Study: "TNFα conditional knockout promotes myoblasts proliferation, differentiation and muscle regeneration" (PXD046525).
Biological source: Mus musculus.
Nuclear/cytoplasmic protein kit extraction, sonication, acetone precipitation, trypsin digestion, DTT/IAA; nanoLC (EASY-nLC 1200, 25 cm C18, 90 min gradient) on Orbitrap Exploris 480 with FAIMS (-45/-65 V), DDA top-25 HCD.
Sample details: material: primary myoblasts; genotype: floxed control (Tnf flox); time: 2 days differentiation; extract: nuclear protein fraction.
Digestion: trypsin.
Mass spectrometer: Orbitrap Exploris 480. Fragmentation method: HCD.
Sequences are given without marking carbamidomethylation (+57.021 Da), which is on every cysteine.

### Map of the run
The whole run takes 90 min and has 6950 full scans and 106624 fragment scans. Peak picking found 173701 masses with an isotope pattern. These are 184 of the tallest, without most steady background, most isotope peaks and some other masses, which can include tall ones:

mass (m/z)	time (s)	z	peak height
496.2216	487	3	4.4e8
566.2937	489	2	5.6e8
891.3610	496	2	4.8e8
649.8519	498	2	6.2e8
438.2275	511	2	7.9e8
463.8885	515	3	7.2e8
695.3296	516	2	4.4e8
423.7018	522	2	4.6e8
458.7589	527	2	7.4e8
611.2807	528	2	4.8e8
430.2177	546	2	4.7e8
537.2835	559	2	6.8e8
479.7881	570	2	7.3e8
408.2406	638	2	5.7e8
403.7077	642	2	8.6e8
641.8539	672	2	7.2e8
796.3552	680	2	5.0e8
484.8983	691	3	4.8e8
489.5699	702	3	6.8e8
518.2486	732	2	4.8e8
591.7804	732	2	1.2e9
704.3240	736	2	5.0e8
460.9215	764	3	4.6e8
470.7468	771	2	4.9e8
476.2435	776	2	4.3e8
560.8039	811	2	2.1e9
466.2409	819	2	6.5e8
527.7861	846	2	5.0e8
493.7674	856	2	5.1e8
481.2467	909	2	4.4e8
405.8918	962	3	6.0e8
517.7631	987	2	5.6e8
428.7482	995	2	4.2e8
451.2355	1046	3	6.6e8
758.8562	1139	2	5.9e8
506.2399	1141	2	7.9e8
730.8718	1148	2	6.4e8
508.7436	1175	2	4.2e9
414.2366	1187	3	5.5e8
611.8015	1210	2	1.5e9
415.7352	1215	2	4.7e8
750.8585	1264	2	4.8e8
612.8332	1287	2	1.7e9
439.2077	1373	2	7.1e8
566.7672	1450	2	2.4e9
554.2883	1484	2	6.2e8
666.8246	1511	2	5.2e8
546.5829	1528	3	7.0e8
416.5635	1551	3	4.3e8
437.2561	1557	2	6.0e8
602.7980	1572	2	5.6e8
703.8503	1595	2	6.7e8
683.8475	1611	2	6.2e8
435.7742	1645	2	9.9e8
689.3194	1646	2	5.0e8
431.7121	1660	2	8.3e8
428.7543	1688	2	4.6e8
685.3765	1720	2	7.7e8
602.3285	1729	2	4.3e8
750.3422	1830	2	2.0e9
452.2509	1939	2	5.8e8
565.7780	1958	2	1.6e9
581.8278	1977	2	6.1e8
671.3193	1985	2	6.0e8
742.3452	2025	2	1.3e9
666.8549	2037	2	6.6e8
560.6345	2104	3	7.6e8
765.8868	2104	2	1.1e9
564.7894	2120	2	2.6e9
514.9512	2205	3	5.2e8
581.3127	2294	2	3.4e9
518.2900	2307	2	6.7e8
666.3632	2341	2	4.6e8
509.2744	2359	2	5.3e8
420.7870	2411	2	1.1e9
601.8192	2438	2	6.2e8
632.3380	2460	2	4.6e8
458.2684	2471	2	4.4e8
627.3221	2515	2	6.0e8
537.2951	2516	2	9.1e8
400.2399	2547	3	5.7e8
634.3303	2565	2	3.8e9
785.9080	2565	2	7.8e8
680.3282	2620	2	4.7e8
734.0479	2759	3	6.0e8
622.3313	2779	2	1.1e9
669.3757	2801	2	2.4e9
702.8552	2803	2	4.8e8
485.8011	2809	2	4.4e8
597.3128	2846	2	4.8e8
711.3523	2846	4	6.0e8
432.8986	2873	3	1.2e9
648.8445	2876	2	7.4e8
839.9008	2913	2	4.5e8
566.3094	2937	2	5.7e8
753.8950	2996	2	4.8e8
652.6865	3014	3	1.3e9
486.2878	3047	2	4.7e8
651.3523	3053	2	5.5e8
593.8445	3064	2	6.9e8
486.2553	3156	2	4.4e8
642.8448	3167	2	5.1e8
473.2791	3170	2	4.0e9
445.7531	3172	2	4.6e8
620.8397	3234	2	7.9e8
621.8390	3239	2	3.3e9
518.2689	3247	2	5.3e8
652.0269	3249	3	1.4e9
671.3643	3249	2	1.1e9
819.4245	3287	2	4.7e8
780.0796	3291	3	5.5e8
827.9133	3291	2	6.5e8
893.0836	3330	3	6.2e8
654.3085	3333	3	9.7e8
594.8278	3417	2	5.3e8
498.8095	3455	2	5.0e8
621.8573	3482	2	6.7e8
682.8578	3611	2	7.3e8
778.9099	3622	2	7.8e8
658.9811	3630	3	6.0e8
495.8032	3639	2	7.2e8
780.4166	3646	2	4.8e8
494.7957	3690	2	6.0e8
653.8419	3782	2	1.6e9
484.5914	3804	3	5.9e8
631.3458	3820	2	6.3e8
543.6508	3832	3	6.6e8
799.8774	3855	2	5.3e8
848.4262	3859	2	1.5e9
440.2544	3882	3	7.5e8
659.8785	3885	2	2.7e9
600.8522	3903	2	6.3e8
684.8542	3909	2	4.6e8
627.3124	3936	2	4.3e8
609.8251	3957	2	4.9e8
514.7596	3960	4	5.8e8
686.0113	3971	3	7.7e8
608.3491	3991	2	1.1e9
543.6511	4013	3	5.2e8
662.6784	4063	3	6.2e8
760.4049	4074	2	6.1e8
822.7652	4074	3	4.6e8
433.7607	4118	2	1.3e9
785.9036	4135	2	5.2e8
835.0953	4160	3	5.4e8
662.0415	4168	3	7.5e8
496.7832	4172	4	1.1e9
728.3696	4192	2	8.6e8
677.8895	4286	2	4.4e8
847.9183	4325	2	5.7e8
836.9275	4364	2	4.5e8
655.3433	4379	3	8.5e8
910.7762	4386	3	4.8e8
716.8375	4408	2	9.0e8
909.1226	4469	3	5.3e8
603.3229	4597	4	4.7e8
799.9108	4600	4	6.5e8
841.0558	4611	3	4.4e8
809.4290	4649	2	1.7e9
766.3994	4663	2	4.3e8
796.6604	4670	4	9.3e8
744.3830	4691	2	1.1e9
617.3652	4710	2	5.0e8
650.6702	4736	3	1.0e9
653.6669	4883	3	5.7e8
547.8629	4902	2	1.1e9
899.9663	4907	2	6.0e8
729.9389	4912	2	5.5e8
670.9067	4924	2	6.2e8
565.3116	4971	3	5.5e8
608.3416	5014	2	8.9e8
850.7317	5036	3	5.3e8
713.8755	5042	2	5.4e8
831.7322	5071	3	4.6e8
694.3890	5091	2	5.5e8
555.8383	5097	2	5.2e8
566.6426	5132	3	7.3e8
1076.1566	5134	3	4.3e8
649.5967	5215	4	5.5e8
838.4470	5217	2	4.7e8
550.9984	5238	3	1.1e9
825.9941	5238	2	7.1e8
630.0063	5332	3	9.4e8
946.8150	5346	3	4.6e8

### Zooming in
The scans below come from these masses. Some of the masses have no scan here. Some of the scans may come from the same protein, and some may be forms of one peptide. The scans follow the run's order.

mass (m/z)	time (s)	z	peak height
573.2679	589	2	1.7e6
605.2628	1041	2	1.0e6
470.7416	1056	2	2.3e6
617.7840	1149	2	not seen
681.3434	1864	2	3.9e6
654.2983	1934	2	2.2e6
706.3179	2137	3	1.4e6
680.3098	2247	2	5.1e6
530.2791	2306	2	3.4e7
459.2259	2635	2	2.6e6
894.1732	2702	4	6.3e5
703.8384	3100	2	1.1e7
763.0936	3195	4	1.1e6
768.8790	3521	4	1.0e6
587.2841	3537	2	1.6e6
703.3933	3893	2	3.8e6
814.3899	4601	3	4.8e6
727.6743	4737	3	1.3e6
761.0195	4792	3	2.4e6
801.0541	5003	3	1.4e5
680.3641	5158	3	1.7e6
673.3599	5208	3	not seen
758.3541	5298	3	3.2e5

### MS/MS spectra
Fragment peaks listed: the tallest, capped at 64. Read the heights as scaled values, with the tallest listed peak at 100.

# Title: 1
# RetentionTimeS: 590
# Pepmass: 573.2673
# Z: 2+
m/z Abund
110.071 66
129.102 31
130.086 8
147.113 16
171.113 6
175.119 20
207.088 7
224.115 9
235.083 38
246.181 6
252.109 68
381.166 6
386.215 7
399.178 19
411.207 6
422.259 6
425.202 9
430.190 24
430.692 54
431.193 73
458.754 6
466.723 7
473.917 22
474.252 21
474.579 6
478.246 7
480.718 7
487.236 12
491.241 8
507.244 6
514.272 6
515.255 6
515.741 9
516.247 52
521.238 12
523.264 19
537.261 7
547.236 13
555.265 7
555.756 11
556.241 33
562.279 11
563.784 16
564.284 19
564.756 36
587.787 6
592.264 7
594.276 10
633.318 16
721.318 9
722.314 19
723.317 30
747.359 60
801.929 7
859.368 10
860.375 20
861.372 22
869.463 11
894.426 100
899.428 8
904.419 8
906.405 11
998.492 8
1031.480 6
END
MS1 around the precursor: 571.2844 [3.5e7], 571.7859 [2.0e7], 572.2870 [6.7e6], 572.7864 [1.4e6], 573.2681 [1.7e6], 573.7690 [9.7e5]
First choice: NHFNAACGVR, 0.99
Matched peaks:
* 175.119 = y1
* 491.241 = y4
* 562.279 = y5
* 633.318 = y6
* 747.359 = y7
* 894.426 = y8
* 1031.480 = y9
* 516.247 = y9++
* 252.109 = b2
* 399.178 = b3
* 235.083 = b2-NH3
* 381.166 = b3-H2O
* 224.115 = a2
* 564.756 = prec-NH3++
* 110.071 = Imm-H

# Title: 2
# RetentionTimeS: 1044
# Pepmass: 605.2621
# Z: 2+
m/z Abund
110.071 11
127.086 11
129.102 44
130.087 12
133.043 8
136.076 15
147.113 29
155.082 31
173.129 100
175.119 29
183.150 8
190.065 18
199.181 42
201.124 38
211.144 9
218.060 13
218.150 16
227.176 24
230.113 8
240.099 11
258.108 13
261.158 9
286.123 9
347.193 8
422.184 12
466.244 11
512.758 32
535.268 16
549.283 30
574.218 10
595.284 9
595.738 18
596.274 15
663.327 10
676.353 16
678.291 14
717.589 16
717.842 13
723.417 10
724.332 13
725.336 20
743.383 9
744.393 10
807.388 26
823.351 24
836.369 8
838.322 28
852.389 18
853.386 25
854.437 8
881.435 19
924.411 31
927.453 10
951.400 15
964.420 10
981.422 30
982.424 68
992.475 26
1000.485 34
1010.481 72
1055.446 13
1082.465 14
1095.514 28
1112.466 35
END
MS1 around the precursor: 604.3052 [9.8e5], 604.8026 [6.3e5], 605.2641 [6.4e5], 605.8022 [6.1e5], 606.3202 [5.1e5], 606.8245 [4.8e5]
First choice: PGMTCQLSCR, 0.99
Matched peaks:
* 175.119 = y1
* 422.184 = y3
* 535.268 = y4
* 663.327 = y5
* 823.351 = y6
* 924.411 = y7
* 1055.446 = y8
* 1112.466 = y9
* 155.082 = b2
* 286.123 = b3
* 127.086 = a2
* 133.043 = Imm-C(cam)

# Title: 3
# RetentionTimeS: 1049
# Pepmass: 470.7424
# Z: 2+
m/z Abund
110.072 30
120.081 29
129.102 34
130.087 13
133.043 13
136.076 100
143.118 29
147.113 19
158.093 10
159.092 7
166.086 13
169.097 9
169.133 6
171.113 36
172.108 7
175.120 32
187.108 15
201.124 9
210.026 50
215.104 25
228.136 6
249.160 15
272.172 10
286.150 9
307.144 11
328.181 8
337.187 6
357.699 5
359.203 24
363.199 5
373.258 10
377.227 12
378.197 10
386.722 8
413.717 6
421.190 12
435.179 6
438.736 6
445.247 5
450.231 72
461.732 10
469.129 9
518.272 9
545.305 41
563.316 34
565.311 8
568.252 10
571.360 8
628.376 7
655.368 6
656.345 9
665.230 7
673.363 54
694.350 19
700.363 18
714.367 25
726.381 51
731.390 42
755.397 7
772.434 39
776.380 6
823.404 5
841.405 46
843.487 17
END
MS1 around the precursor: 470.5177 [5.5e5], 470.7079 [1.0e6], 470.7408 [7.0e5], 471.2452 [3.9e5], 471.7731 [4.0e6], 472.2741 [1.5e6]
First choice: VDYISTSR, 0.99
Matched peaks:
* 175.120 = y1
* 363.199 = y3
* 450.231 = y4
* 563.316 = y5
* 726.381 = y6
* 841.405 = y7
* 215.104 = b2
* 158.093 = y1-NH3
* 545.305 = y5-H2O
* 823.404 = y7-H2O
* 187.108 = a2
* 461.732 = prec-H2O++
* 136.076 = Imm-Y

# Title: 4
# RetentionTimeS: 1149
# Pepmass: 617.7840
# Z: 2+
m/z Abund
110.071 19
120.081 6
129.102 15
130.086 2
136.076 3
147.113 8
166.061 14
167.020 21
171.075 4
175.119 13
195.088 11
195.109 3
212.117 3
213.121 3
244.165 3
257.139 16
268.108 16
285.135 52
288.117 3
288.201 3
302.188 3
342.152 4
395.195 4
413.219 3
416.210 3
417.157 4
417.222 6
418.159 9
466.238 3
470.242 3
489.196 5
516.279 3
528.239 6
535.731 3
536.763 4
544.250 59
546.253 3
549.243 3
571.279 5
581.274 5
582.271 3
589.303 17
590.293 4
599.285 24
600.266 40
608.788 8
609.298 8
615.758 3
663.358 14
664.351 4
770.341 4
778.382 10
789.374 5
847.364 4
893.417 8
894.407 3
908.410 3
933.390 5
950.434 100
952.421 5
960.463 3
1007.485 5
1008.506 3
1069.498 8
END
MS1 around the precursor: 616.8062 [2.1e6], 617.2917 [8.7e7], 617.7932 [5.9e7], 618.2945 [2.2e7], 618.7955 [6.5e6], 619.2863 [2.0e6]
First choice: FHGDDFQVNR, 0.99
Matched peaks:
* 175.119 = y1
* 663.358 = y5
* 778.382 = y6
* 893.417 = y7
* 950.434 = y8
* 544.250 = y9++
* 285.135 = b2
* 535.731 = y9-NH3++
* 257.139 = a2
* 195.088 = internal-HG
* 110.071 = Imm-H
* 120.081 = Imm-F

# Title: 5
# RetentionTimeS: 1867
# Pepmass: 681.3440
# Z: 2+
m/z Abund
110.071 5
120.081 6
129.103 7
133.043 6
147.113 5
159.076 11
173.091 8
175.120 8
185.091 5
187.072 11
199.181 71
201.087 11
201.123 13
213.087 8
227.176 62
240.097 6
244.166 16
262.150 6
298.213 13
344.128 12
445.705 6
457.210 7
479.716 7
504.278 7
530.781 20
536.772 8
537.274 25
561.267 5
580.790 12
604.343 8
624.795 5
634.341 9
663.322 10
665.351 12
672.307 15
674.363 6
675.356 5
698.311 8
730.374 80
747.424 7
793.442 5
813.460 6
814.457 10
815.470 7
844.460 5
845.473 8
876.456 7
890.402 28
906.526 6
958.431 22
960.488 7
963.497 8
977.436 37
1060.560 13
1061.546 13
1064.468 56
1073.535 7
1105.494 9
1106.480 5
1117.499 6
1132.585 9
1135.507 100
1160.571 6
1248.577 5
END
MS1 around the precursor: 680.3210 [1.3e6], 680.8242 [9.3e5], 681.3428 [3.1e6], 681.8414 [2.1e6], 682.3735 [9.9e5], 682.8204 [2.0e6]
First choice: LLASSCPEELSR, 0.99
Matched peaks:
* 175.120 = y1
* 262.150 = y2
* 504.278 = y4
* 730.374 = y6
* 890.402 = y7
* 445.705 = y7++
* 977.436 = y8
* 1064.468 = y9
* 1135.507 = y10
* 1248.577 = y11
* 624.795 = y11++
* 227.176 = b2
* 298.213 = b3
* 1117.499 = y10-H2O
* 199.181 = a2
* 159.076 = internal-AS
* 201.123 = internal-LS
* 133.043 = Imm-C(cam)

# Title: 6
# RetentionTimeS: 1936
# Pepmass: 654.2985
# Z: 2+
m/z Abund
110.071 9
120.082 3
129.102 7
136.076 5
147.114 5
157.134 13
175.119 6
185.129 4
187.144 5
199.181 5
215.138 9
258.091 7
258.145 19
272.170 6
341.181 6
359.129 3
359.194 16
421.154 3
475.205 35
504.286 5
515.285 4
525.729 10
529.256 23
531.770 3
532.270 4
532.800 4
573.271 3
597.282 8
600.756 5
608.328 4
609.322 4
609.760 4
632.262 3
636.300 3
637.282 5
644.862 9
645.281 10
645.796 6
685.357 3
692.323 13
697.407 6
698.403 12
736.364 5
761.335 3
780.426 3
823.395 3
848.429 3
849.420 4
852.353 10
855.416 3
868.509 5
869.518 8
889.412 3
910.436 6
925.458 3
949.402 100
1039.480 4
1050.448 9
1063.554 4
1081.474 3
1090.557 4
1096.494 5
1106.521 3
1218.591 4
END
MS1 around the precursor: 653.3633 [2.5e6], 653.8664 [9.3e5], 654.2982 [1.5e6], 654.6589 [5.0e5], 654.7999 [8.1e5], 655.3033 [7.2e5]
First choice: SGLTPCYPCPR, 0.99
Matched peaks:
* 175.119 = y1
* 272.170 = y2
* 529.256 = y4
* 692.323 = y5
* 852.353 = y6
* 949.402 = y7
* 475.205 = y7++
* 1050.448 = y8
* 525.729 = y8++
* 258.145 = b3
* 359.194 = b4
* 573.271 = y9-H2O++
* 341.181 = b4-H2O
* 761.335 = b7-H2O
* 187.144 = internal-LT-CO
* 215.138 = internal-LT
* 258.091 = internal-PC
* 421.154 = internal-PCY
* 136.076 = Imm-Y

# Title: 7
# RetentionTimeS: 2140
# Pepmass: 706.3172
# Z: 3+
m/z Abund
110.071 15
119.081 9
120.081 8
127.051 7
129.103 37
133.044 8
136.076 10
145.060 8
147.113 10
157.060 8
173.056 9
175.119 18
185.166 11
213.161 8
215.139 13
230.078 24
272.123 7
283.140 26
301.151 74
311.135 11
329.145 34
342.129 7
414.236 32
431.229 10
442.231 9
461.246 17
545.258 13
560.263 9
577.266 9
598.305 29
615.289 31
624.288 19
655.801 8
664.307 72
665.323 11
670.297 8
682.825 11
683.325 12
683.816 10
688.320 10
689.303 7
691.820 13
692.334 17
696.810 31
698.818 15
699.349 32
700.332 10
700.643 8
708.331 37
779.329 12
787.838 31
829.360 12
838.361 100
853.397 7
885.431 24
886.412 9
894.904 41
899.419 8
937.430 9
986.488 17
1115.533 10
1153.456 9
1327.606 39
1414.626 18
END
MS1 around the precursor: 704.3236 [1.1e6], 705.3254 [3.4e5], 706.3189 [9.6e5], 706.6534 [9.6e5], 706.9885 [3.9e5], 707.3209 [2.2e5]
First choice: GN(deam)GVITCSPDETWTHTNAR, 0.98
Matched peaks:
* 175.119 = y1
* 461.246 = y4
* 598.305 = y5
* 699.349 = y6
* 885.431 = y7
* 986.488 = y8
* 1115.533 = y9
* 1327.606 = y11
* 664.307 = y11++
* 1414.626 = y12
* 787.838 = y13++
* 838.361 = y14++
* 894.904 = y15++
* 173.056 = b2
* 230.078 = b3
* 329.145 = b4
* 442.231 = b5
* 655.801 = y11-NH3++
* 698.818 = y12-H2O++
* 779.329 = y13-NH3++
* 829.360 = y14-H2O++
* 311.135 = b4-H2O
* 145.060 = a2
* 301.151 = a4
* 414.236 = a5
* 700.643 = prec-NH3+++
* 185.166 = internal-VI-CO
* 213.161 = internal-VI
* 215.139 = internal-IT
* 272.123 = internal-N(deam)GV
* 342.129 = internal-PDE
* 110.071 = Imm-H
* 133.044 = Imm-C(cam)

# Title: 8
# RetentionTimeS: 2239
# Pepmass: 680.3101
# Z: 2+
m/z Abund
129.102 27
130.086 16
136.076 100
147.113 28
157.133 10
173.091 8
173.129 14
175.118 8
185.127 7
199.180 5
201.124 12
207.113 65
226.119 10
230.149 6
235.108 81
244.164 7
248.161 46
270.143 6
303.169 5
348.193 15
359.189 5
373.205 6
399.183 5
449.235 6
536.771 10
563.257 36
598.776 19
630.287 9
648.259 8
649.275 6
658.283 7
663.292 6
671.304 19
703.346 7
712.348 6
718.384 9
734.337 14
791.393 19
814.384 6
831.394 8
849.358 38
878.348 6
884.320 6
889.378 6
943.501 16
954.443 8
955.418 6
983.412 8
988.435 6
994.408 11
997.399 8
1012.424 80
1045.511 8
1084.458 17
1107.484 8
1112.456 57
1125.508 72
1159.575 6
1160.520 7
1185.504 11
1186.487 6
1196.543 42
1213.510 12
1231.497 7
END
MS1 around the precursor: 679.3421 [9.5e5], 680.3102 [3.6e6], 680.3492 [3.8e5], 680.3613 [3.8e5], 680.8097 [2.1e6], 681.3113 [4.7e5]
First choice: YALYDATYETK, carrying a sodium ion in place of a proton (+21.982 Da) at an undetermined site, 0.90
Matched peaks:
* 147.113 = y1
* 248.161 = y2
* 712.348 = y6
* 849.358 = y7
* 1012.424 = y8
* 1125.508 = y9
* 563.257 = y9++
* 1196.543 = y10
* 598.776 = y10++
* 235.108 = b2
* 348.193 = b3
* 648.259 = b5
* 983.412 = b8
* 1112.456 = b9
* 1213.510 = b10
* 129.102 = y1-H2O
* 130.086 = y1-NH3
* 230.149 = y2-H2O
* 359.189 = y3-H2O
* 994.408 = y8-H2O
* 207.113 = a2
* 955.418 = a8
* 1084.458 = a9
* 1185.504 = a10
* 671.304 = prec-H2O++
* 157.133 = internal-AL-CO
* 173.091 = internal-AT
* 185.127 = internal-AL
* 136.076 = Imm-Y

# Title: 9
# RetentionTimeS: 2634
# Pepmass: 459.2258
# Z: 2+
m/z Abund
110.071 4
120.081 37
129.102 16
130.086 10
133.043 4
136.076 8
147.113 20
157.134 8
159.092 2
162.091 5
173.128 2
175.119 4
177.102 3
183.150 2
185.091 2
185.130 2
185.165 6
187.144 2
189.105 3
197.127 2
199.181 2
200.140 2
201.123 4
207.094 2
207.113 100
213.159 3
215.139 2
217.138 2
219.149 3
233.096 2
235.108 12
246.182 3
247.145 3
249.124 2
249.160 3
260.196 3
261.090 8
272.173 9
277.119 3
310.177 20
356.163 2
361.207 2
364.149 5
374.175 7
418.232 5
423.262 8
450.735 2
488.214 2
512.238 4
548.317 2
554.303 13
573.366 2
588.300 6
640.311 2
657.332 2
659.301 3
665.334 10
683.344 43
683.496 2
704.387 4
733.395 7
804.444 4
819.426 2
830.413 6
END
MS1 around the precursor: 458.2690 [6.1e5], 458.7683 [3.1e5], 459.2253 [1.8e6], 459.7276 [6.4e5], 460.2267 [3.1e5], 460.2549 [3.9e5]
First choice: SFEMLYK, 0.99
Matched peaks:
* 147.113 = y1
* 310.177 = y2
* 423.262 = y3
* 554.303 = y4
* 683.344 = y5
* 830.413 = y6
* 235.108 = b2
* 364.149 = b3
* 129.102 = y1-H2O
* 130.086 = y1-NH3
* 665.334 = y5-H2O
* 207.113 = a2
* 233.096 = internal-EM-CO
* 249.124 = internal-FE-CO
* 261.090 = internal-EM
* 277.119 = internal-FE
* 356.163 = internal-EML-H2O
* 374.175 = internal-EML
* 120.081 = Imm-F
* 136.076 = Imm-Y

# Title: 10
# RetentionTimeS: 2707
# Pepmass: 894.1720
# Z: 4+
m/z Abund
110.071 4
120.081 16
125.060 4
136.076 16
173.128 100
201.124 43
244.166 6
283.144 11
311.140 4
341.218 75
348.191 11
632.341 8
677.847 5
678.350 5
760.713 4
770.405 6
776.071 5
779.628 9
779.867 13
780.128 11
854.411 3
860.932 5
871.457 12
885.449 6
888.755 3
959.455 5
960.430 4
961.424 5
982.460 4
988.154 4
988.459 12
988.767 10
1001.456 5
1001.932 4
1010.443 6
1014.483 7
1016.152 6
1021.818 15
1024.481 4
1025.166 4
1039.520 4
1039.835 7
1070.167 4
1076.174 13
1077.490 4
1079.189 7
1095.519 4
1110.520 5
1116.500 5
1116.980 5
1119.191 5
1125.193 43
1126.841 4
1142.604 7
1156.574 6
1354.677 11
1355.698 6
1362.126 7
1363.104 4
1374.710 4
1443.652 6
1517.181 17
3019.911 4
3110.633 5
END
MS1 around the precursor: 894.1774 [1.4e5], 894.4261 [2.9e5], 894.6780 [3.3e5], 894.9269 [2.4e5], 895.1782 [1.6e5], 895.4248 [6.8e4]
First choice: TVFYTSSLDENKDESHHQTPN(deam)GTITSNLDPPK, 0.85
Matched peaks:
* 244.166 = y2
* 341.218 = y3
* 770.405 = y7
* 871.457 = y8
* 1142.604 = y11
* 1354.677 = y13
* 677.847 = y13++
* 860.932 = y16++
* 1021.818 = y28+++
* 1076.174 = y29+++
* 1125.193 = y30+++
* 201.124 = b2
* 348.191 = b3
* 1014.483 = b9
* 854.411 = y8-NH3
* 173.128 = a2
* 283.144 = internal-FY-CO
* 311.140 = internal-FY
* 110.071 = Imm-H
* 120.081 = Imm-F
* 136.076 = Imm-Y
* 678.350 = y13++ 13C

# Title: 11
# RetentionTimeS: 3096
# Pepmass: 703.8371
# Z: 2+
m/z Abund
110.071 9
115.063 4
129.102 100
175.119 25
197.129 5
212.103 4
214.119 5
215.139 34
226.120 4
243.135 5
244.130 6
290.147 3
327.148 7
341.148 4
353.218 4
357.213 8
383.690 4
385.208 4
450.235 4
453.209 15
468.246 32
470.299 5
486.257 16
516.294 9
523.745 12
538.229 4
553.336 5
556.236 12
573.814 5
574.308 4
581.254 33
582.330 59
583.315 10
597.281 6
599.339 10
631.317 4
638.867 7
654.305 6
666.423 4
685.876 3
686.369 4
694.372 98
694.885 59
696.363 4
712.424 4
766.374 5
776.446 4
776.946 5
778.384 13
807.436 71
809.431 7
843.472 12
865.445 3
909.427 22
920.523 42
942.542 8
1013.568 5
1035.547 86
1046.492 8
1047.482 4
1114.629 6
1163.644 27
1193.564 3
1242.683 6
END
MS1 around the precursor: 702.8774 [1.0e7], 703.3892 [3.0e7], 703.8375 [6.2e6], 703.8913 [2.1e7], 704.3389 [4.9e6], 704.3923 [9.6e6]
First choice: VNFHMFDVGGQR, 0.90
Matched peaks:
* 175.119 = y1
* 516.294 = y5
* 631.317 = y6
* 778.384 = y7
* 909.427 = y8
* 1046.492 = y9
* 523.745 = y9++
* 1193.564 = y10
* 597.281 = y10++
* 654.305 = y11++
* 214.119 = b2
* 1047.482 = b9
* 110.071 = Imm-H

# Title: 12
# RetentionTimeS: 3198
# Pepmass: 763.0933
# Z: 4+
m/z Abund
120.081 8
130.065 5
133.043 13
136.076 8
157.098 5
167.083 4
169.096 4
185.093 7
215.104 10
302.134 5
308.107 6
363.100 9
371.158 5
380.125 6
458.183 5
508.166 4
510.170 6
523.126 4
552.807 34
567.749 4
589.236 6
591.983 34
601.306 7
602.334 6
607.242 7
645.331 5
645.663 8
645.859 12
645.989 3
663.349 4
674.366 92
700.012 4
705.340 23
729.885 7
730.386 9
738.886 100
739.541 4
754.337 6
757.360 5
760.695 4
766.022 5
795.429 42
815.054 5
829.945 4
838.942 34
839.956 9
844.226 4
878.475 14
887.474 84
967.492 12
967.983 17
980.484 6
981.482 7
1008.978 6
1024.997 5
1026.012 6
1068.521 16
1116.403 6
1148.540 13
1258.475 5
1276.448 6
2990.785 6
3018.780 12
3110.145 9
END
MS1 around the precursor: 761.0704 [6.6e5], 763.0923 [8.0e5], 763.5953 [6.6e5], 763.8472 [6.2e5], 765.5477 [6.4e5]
First choice: VDSSSMFCSDCPSLEGSVPHLRPASGNR, 0.99
Matched peaks:
* 601.306 = y6
* 552.807 = y10++
* 602.334 = y11++
* 645.859 = y12++
* 674.366 = y13++
* 738.886 = y14++
* 795.429 = y15++
* 838.942 = y16++
* 887.474 = y17++
* 591.983 = y17+++
* 967.492 = y18++
* 645.331 = y18+++
* 1024.997 = y19++
* 1068.521 = y20++
* 1148.540 = y21++
* 766.022 = y21+++
* 815.054 = y22+++
* 215.104 = b2
* 302.134 = b3
* 607.242 = b6
* 1116.403 = b10
* 1276.448 = b11
* 729.885 = y14-H2O++
* 730.386 = y14-NH3++
* 829.945 = y16-H2O++
* 878.475 = y17-H2O++
* 371.158 = b4-H2O
* 458.183 = b5-H2O
* 589.236 = b6-H2O
* 157.098 = internal-PS-CO
* 167.083 = internal-PS-H2O
* 169.096 = internal-PA
* 185.093 = internal-PS
* 308.107 = internal-FC
* 363.100 = internal-CSD
* 510.170 = internal-FCSD
* 523.126 = internal-CSDC
* 120.081 = Imm-F
* 133.043 = Imm-C(cam)
* 645.663 = y18+++ 13C

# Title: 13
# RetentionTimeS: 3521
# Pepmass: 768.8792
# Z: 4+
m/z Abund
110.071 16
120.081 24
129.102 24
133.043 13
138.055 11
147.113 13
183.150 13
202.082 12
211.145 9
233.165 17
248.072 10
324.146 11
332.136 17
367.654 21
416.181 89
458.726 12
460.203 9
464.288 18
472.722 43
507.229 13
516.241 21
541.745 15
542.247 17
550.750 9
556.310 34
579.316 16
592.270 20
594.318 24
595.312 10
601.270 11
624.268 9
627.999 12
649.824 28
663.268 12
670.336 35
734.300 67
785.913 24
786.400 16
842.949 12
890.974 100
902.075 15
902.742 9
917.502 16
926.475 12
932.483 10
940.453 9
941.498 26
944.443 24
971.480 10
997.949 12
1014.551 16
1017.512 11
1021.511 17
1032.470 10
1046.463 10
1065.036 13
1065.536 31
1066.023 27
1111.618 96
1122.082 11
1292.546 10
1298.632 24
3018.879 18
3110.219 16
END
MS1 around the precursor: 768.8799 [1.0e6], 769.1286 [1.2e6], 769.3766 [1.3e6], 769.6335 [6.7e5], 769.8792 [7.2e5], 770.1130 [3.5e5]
First choice: HWHSDAPLSCTPLNCGKPPPIQN(deam)GFLK, 0.99
Matched peaks:
* 147.113 = y1
* 464.288 = y4
* 579.316 = y5
* 917.502 = y8
* 1014.551 = y9
* 1111.618 = y10
* 556.310 = y10++
* 785.913 = y14++
* 890.974 = y16++
* 594.318 = y16+++
* 941.498 = y17++
* 627.999 = y17+++
* 1021.511 = y18++
* 1065.036 = y19++
* 324.146 = b2
* 663.268 = b5
* 332.136 = b5++
* 734.300 = b6
* 367.654 = b6++
* 416.181 = b7++
* 944.443 = b8
* 472.722 = b8++
* 516.241 = b9++
* 1292.546 = b11
* 129.102 = y1-H2O
* 932.483 = y17-H2O++
* 507.229 = b9-H2O++
* 183.150 = internal-PL-CO
* 211.145 = internal-PL
* 248.072 = internal-SC
* 670.336 = internal-PLNCGK
* 110.071 = Imm-H
* 120.081 = Imm-F
* 133.043 = Imm-C(cam)
* 1065.536 = y19++ 13C

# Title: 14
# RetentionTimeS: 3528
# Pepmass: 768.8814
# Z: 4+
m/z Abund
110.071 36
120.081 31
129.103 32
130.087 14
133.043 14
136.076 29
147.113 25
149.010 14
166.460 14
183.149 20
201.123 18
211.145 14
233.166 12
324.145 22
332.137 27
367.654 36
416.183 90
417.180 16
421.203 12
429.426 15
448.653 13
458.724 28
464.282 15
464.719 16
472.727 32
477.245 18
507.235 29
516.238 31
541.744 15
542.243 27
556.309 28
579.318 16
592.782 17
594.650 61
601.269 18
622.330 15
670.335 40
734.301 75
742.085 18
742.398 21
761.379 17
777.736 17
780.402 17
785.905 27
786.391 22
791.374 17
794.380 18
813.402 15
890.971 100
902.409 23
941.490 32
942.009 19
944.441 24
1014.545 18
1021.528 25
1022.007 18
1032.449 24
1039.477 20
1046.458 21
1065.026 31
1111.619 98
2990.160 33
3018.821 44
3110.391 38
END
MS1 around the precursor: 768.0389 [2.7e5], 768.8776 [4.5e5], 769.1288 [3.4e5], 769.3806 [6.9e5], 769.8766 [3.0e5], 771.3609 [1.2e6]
The same precursor as scan 13 and at about the same time. The peaks in common include scan 13's y9, y10, y10++, y14++, y16++, y17++, y18++ and y19++.
First choice: HWHSDAPLSCTPLNCGKPPPIQN(deam)GFLK, 0.98
Matched peaks:
* 147.113 = y1
* 464.282 = y4
* 579.318 = y5
* 1014.545 = y9
* 1111.619 = y10
* 556.309 = y10++
* 785.905 = y14++
* 890.971 = y16++
* 941.490 = y17++
* 1021.528 = y18++
* 1065.026 = y19++
* 780.402 = y21+++
* 324.145 = b2
* 332.137 = b5++
* 734.301 = b6
* 367.654 = b6++
* 416.183 = b7++
* 944.441 = b8
* 472.727 = b8++
* 516.238 = b9++
* 129.103 = y1-H2O
* 130.087 = y1-NH3
* 507.235 = b9-H2O++
* 183.149 = internal-PL-CO
* 201.123 = internal-LS
* 211.145 = internal-PL
* 542.243 = internal-PLNCG
* 670.335 = internal-PLNCGK
* 110.071 = Imm-H
* 120.081 = Imm-F
* 133.043 = Imm-C(cam)

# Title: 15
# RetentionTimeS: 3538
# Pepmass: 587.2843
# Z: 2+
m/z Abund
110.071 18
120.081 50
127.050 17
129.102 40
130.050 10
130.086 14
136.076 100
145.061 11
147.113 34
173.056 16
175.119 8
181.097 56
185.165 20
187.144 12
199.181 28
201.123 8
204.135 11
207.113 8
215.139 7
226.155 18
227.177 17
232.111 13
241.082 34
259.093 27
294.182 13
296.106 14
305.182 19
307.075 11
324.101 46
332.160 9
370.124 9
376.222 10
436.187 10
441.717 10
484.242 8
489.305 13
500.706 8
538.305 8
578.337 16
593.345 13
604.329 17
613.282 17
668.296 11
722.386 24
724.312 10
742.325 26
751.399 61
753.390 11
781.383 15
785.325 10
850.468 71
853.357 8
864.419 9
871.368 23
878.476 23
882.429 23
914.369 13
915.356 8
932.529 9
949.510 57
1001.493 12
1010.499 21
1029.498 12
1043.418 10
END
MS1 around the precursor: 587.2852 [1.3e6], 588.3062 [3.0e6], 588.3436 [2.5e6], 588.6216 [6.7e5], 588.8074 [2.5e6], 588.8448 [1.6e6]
First choice: YCVFDLATGK, 0.99
Matched peaks:
* 147.113 = y1
* 204.135 = y2
* 305.182 = y3
* 376.222 = y4
* 489.305 = y5
* 604.329 = y6
* 751.399 = y7
* 850.468 = y8
* 1010.499 = y9
* 324.101 = b2
* 129.102 = y1-H2O
* 130.086 = y1-NH3
* 296.106 = a2
* 120.081 = Imm-F
* 136.076 = Imm-Y

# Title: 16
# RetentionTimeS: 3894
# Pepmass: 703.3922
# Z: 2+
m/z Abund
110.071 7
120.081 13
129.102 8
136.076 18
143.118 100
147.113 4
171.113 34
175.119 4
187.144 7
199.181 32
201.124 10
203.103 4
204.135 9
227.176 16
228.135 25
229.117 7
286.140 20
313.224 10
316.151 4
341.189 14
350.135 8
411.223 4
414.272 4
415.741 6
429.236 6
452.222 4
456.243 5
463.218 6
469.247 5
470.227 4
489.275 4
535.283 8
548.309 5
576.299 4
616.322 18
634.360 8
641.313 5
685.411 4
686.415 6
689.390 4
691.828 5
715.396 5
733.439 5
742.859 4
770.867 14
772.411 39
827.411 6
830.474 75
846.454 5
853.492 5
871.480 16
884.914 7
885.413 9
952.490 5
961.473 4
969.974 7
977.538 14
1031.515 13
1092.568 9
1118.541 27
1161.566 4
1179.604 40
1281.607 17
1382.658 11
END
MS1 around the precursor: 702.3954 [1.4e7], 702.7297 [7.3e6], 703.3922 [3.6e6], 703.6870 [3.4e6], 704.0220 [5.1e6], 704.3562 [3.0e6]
First choice: LLSDFPVVSTATR, 0.99
Matched peaks:
* 175.119 = y1
* 535.283 = y5
* 634.360 = y6
* 830.474 = y8
* 415.741 = y8++
* 977.538 = y9
* 489.275 = y9++
* 1092.568 = y10
* 1179.604 = y11
* 227.176 = b2
* 429.236 = b4
* 576.299 = b5
* 411.223 = b4-H2O
* 853.492 = b8-H2O
* 199.181 = a2
* 548.309 = a5
* 316.151 = internal-LSD
* 350.135 = internal-SDF
* 463.218 = internal-LSDF
* 120.081 = Imm-F

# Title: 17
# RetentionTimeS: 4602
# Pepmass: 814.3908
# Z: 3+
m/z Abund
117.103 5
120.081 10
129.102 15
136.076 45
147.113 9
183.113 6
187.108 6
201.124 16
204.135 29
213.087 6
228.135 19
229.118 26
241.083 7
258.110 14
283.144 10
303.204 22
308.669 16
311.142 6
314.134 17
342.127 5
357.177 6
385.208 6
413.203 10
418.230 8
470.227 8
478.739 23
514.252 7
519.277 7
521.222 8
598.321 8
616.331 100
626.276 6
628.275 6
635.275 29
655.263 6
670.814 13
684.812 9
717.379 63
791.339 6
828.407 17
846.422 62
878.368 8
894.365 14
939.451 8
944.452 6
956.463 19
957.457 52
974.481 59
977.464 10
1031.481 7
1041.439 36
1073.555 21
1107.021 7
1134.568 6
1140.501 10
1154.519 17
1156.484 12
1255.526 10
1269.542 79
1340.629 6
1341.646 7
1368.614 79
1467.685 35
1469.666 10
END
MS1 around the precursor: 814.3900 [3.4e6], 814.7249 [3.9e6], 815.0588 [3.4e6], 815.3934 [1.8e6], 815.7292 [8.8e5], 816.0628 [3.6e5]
First choice: LDYSYDHFLDVVQETPTDVGK, 0.99
Matched peaks:
* 147.113 = y1
* 204.135 = y2
* 303.204 = y3
* 418.230 = y4
* 519.277 = y5
* 616.331 = y6
* 308.669 = y6++
* 717.379 = y7
* 846.422 = y8
* 974.481 = y9
* 1073.555 = y10
* 1107.021 = y19++
* 229.118 = b2
* 894.365 = b7
* 1041.439 = b8
* 521.222 = b8++
* 1154.519 = b9
* 1269.542 = b10
* 635.275 = b10++
* 1368.614 = b11
* 684.812 = b11++
* 1467.685 = b12
* 129.102 = y1-H2O
* 187.108 = y2-NH3
* 598.321 = y6-H2O
* 828.407 = y8-H2O
* 956.463 = y9-H2O
* 957.457 = y9-NH3
* 478.739 = y9-H2O++
* 626.276 = b10-H2O++
* 201.124 = a2
* 228.135 = internal-VQ
* 258.110 = internal-QE
* 314.134 = internal-PTD
* 357.177 = internal-VQE
* 413.203 = internal-PTDV
* 470.227 = internal-PTDVG
* 120.081 = Imm-F
* 136.076 = Imm-Y

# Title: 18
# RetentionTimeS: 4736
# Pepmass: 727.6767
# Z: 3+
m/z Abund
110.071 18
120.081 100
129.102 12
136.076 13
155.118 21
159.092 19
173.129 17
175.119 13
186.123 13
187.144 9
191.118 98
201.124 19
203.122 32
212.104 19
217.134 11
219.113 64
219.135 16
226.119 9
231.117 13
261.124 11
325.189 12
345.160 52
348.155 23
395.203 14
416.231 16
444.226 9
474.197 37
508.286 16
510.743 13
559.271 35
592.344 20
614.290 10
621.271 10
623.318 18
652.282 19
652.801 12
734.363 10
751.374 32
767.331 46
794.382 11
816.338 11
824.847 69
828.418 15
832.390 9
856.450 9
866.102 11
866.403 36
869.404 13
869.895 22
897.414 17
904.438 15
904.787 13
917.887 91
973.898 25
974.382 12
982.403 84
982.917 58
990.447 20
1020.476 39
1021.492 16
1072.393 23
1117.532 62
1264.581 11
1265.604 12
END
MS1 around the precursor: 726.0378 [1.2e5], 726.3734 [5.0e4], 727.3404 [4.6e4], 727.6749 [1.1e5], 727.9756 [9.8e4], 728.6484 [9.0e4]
First choice: VMNVPNFDFPPEFYEHAK, 0.90
Matched peaks:
* 794.382 = y6
* 1020.476 = y8
* 510.743 = y8++
* 1117.532 = y9
* 559.271 = y9++
* 1264.581 = y10
* 869.404 = y14++
* 231.117 = b2
* 345.160 = b3
* 444.226 = b4
* 129.102 = y1-H2O
* 201.124 = y2-NH3
* 203.122 = a2
* 416.231 = a4
* 474.197 = internal-PNFD
* 621.271 = internal-PNFDF
* 110.071 = Imm-H
* 120.081 = Imm-F
* 136.076 = Imm-Y

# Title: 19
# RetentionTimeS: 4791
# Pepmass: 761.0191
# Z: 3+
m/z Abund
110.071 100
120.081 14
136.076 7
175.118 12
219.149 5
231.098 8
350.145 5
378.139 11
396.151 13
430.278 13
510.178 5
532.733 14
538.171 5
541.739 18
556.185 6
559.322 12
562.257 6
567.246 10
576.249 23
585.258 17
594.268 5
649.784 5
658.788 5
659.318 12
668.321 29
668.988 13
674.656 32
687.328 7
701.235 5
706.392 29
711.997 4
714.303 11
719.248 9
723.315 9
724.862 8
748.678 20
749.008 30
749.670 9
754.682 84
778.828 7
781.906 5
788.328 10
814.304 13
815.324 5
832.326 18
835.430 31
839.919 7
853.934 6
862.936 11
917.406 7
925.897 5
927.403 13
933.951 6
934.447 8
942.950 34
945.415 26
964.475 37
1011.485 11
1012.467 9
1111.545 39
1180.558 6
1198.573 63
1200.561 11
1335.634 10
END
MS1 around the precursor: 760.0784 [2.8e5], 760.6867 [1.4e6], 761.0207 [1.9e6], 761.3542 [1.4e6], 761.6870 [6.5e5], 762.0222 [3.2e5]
First choice: EEHCYLLHSFEEFEALAR picked at isotope +1, 0.99
Matched peaks:
* 175.118 = y1
* 430.278 = y4
* 559.322 = y5
* 706.392 = y6
* 835.430 = y7
* 964.475 = y8
* 1111.545 = y9
* 1198.573 = y10
* 1335.634 = y11
* 668.321 = y11++
* 724.862 = y12++
* 862.936 = y14++
* 942.950 = y15++
* 1011.485 = y16++
* 674.656 = y16+++
* 396.151 = b3
* 556.185 = b4
* 719.248 = b5
* 832.326 = b6
* 945.415 = b7
* 541.739 = b8++
* 585.258 = b9++
* 658.788 = b10++
* 723.315 = b11++
* 925.897 = b14++
* 1180.558 = y10-H2O
* 659.318 = y11-H2O++
* 853.934 = y14-H2O++
* 933.951 = y15-H2O++
* 934.447 = y15-NH3++
* 378.139 = b3-H2O
* 538.171 = b4-H2O
* 701.235 = b5-H2O
* 927.403 = b7-H2O
* 532.733 = b8-H2O++
* 576.249 = b9-H2O++
* 649.784 = b10-H2O++
* 714.303 = b11-H2O++
* 778.828 = b12-H2O++
* 231.098 = a2
* 754.682 = prec-H2O+++
* 110.071 = Imm-H
* 120.081 = Imm-F
* 136.076 = Imm-Y

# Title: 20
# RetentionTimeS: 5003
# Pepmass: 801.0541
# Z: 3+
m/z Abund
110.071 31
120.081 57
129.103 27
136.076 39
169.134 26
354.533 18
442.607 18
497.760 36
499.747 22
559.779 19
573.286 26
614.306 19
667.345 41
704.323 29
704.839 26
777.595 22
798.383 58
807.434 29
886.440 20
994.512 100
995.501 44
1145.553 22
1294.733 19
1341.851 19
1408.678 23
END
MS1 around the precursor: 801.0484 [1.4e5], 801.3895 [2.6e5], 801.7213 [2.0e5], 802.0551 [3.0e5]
First choice: KVNWHDFAFFDPVMYESLR, 0.90
Matched peaks:
* 667.345 = y5
* 798.383 = y6
* 994.512 = y8
* 497.760 = y8++
* 499.747 = b8++
* 1145.553 = b9
* 573.286 = b9++
* 704.323 = b11++
* 110.071 = Imm-H
* 120.081 = Imm-F
* 136.076 = Imm-Y

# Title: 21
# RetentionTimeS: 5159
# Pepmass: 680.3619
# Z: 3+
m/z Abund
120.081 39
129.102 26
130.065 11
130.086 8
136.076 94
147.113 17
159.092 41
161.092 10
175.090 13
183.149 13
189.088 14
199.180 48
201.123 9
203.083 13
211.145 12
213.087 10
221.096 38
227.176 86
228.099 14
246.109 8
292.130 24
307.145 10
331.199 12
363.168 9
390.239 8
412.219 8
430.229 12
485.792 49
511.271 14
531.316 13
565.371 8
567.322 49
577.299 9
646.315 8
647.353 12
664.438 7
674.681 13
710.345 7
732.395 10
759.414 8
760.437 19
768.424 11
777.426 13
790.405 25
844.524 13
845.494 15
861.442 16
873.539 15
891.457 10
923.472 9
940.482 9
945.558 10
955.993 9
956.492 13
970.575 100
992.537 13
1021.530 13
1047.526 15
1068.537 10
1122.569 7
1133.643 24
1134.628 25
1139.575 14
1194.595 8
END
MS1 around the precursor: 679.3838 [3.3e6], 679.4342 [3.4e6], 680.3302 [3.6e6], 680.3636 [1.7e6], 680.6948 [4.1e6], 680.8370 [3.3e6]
First choice: KEDLVFIFWAPENAPLK, carrying a sodium ion in place of a proton (+21.982 Da) at an undetermined site, 0.90
Matched peaks:
* 147.113 = y1
* 790.405 = y7
* 861.442 = y8
* 1047.526 = y9
* 1194.595 = y10
* 891.457 = y15++
* 955.993 = y16++
* 732.395 = b6
* 992.537 = b8
* 129.102 = y1-H2O
* 130.086 = y1-NH3
* 567.322 = b5-H2O
* 674.681 = prec-NH3+++
* 120.081 = Imm-F
* 159.092 = Imm-W
* 956.492 = y16++ 13C

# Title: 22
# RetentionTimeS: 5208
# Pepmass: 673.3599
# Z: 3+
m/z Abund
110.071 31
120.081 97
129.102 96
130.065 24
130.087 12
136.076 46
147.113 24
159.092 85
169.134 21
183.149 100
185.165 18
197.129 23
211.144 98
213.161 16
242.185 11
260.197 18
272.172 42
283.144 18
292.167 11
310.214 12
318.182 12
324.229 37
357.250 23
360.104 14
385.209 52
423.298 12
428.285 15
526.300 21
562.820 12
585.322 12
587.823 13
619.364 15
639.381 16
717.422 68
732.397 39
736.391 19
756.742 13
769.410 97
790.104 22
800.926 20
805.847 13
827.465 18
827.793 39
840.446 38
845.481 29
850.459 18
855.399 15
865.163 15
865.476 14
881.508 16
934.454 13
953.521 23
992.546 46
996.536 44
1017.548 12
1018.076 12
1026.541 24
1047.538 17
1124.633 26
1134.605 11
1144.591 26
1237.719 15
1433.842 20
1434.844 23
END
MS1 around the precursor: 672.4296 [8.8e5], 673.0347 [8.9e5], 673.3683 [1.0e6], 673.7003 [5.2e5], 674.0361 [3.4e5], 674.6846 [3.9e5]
Compared with scan 21, the neutral mass is about 21.01 Da lighter. Shared peaks include scan 21's b6, b8 and y1. Moved by the same mass: scan 21's y7 to 769.410, y8 to 840.446.
First choice: KEDLVFIFWAPEN(deam)APLK, 0.95
Matched peaks:
* 147.113 = y1
* 260.197 = y2
* 357.250 = y3
* 428.285 = y4
* 769.410 = y7
* 385.209 = y7++
* 840.446 = y8
* 585.322 = b5
* 732.397 = b6
* 845.481 = b7
* 992.546 = b8
* 129.102 = y1-H2O
* 130.087 = y1-NH3
* 242.185 = y2-H2O
* 827.465 = b7-H2O
* 120.081 = Imm-F
* 159.092 = Imm-W

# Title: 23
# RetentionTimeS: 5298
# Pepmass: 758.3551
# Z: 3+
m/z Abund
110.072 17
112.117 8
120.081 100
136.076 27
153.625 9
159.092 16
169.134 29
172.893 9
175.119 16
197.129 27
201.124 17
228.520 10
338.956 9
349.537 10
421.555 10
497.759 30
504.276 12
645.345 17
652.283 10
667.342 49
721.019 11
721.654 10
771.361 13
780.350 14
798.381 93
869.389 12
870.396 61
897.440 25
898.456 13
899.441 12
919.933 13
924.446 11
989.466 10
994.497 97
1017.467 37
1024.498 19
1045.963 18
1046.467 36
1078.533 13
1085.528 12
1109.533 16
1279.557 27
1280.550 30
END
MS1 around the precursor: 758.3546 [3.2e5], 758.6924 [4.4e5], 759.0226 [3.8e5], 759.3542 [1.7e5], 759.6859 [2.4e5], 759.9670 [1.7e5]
Relative to scan 20, the neutral mass is about 128.10 Da lighter. Recurring here: that scan's y5, y6, y8 and y8++. Shifted by that mass: that scan's b9 to 1017.467 (b8 here).
First choice: VNWHDFAFFDPVMYESLR, 0.99
Matched peaks:
* 175.119 = y1
* 504.276 = y4
* 667.342 = y5
* 798.381 = y6
* 897.440 = y7
* 994.497 = y8
* 497.759 = y8++
* 1109.533 = y9
* 652.283 = b5
* 870.396 = b7
* 1017.467 = b8
* 1279.557 = b10
* 989.466 = a8
* 169.134 = internal-PV-CO
* 197.129 = internal-PV
* 201.124 = internal-SL
* 110.072 = Imm-H
* 120.081 = Imm-F
* 136.076 = Imm-Y
* 159.092 = Imm-W
* 1280.550 = b10 13C

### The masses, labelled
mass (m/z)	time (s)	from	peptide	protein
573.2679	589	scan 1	NHFNAACGVR	Svep1
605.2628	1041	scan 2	PGMTCQLSCR	Svep1
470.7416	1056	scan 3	VDYISTSR	Svep1
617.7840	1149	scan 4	FHGDDFQVNR	Svep1
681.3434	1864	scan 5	LLASSCPEELSR	Svep1
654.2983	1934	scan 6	SGLTPCYPCPR	Svep1
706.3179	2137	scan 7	GN(deam)GVITCSPDETWTHTNAR	Svep1
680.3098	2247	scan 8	YALYDATYETK with a sodium ion in place of a proton (+21.982 Da) (unlocalised)	Cfl1 (or a close relative)
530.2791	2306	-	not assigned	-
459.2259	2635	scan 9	SFEMLYK	Svep1
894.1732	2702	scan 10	TVFYTSSLDENKDESHHQTPN(deam)GTITSNLDPPK	Ophn1
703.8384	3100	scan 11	VNFHMFDVGGQR	Gnas (or a close relative)
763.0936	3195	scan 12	VDSSSMFCSDCPSLEGSVPHLRPASGNR	Svep1
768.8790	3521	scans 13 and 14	HWHSDAPLSCTPLNCGKPPPIQN(deam)GFLK	Svep1
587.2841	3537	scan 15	YCVFDLATGK	Ubr5
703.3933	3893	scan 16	LLSDFPVVSTATR	Svep1
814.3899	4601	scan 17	LDYSYDHFLDVVQETPTDVGK	Svep1
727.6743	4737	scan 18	VMNVPNFDFPPEFYEHAK	Gnas
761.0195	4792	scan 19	EEHCYLLHSFEEFEALAR picked at isotope +1	Svep1
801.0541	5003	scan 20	KVNWHDFAFFDPVMYESLR	Ubr5
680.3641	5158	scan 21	KEDLVFIFWAPENAPLK and a sodium ion in place of a proton (+21.982 Da), position not fixed by the fragments	Cfl1
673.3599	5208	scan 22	KEDLVFIFWAPEN(deam)APLK	Cfl1
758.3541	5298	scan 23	VNWHDFAFFDPVMYESLR	Ubr5

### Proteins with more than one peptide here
- Scans 1, 2, 3, 4, 5, 6, 7, 9, 12, 13, 14, 16, 17 and 19: 13 peptides of Sushi, von Willebrand factor type A, EGF and pentraxin domain-containing protein 1 (Svep1, A2AVA0). These scans cover residues 110-122, 138-145, 241-258, 397-406, 522-531, 799-805, 876-896, 1117-1127, 1590-1601, 1620-1647, 2249-2275, 3188-3197 and 3388-3406 of its 3567 residues.
- Scans 8, 21 and 22: 2 peptides of Cofilin-1 (Cfl1, P18760). These scans cover residues 82-92 and 96-112 of its 166 residues. 1 of the peptides could also come from a close relative.
- Scans 11 and 18: 2 peptides of Guanine nucleotide-binding protein G(s) subunit alpha isoforms XLas (Gnas, Q6R0H7). These scans cover residues 873-890 and 956-967 of its 1133 residues. 1 of the peptides could also come from a close relative.
- Scans 15, 20 and 23: 3 peptides of E3 ubiquitin-protein ligase UBR5 (Ubr5, Q80TP3). These scans cover residues 762-771 and 2555-2573 of its 2792 residues.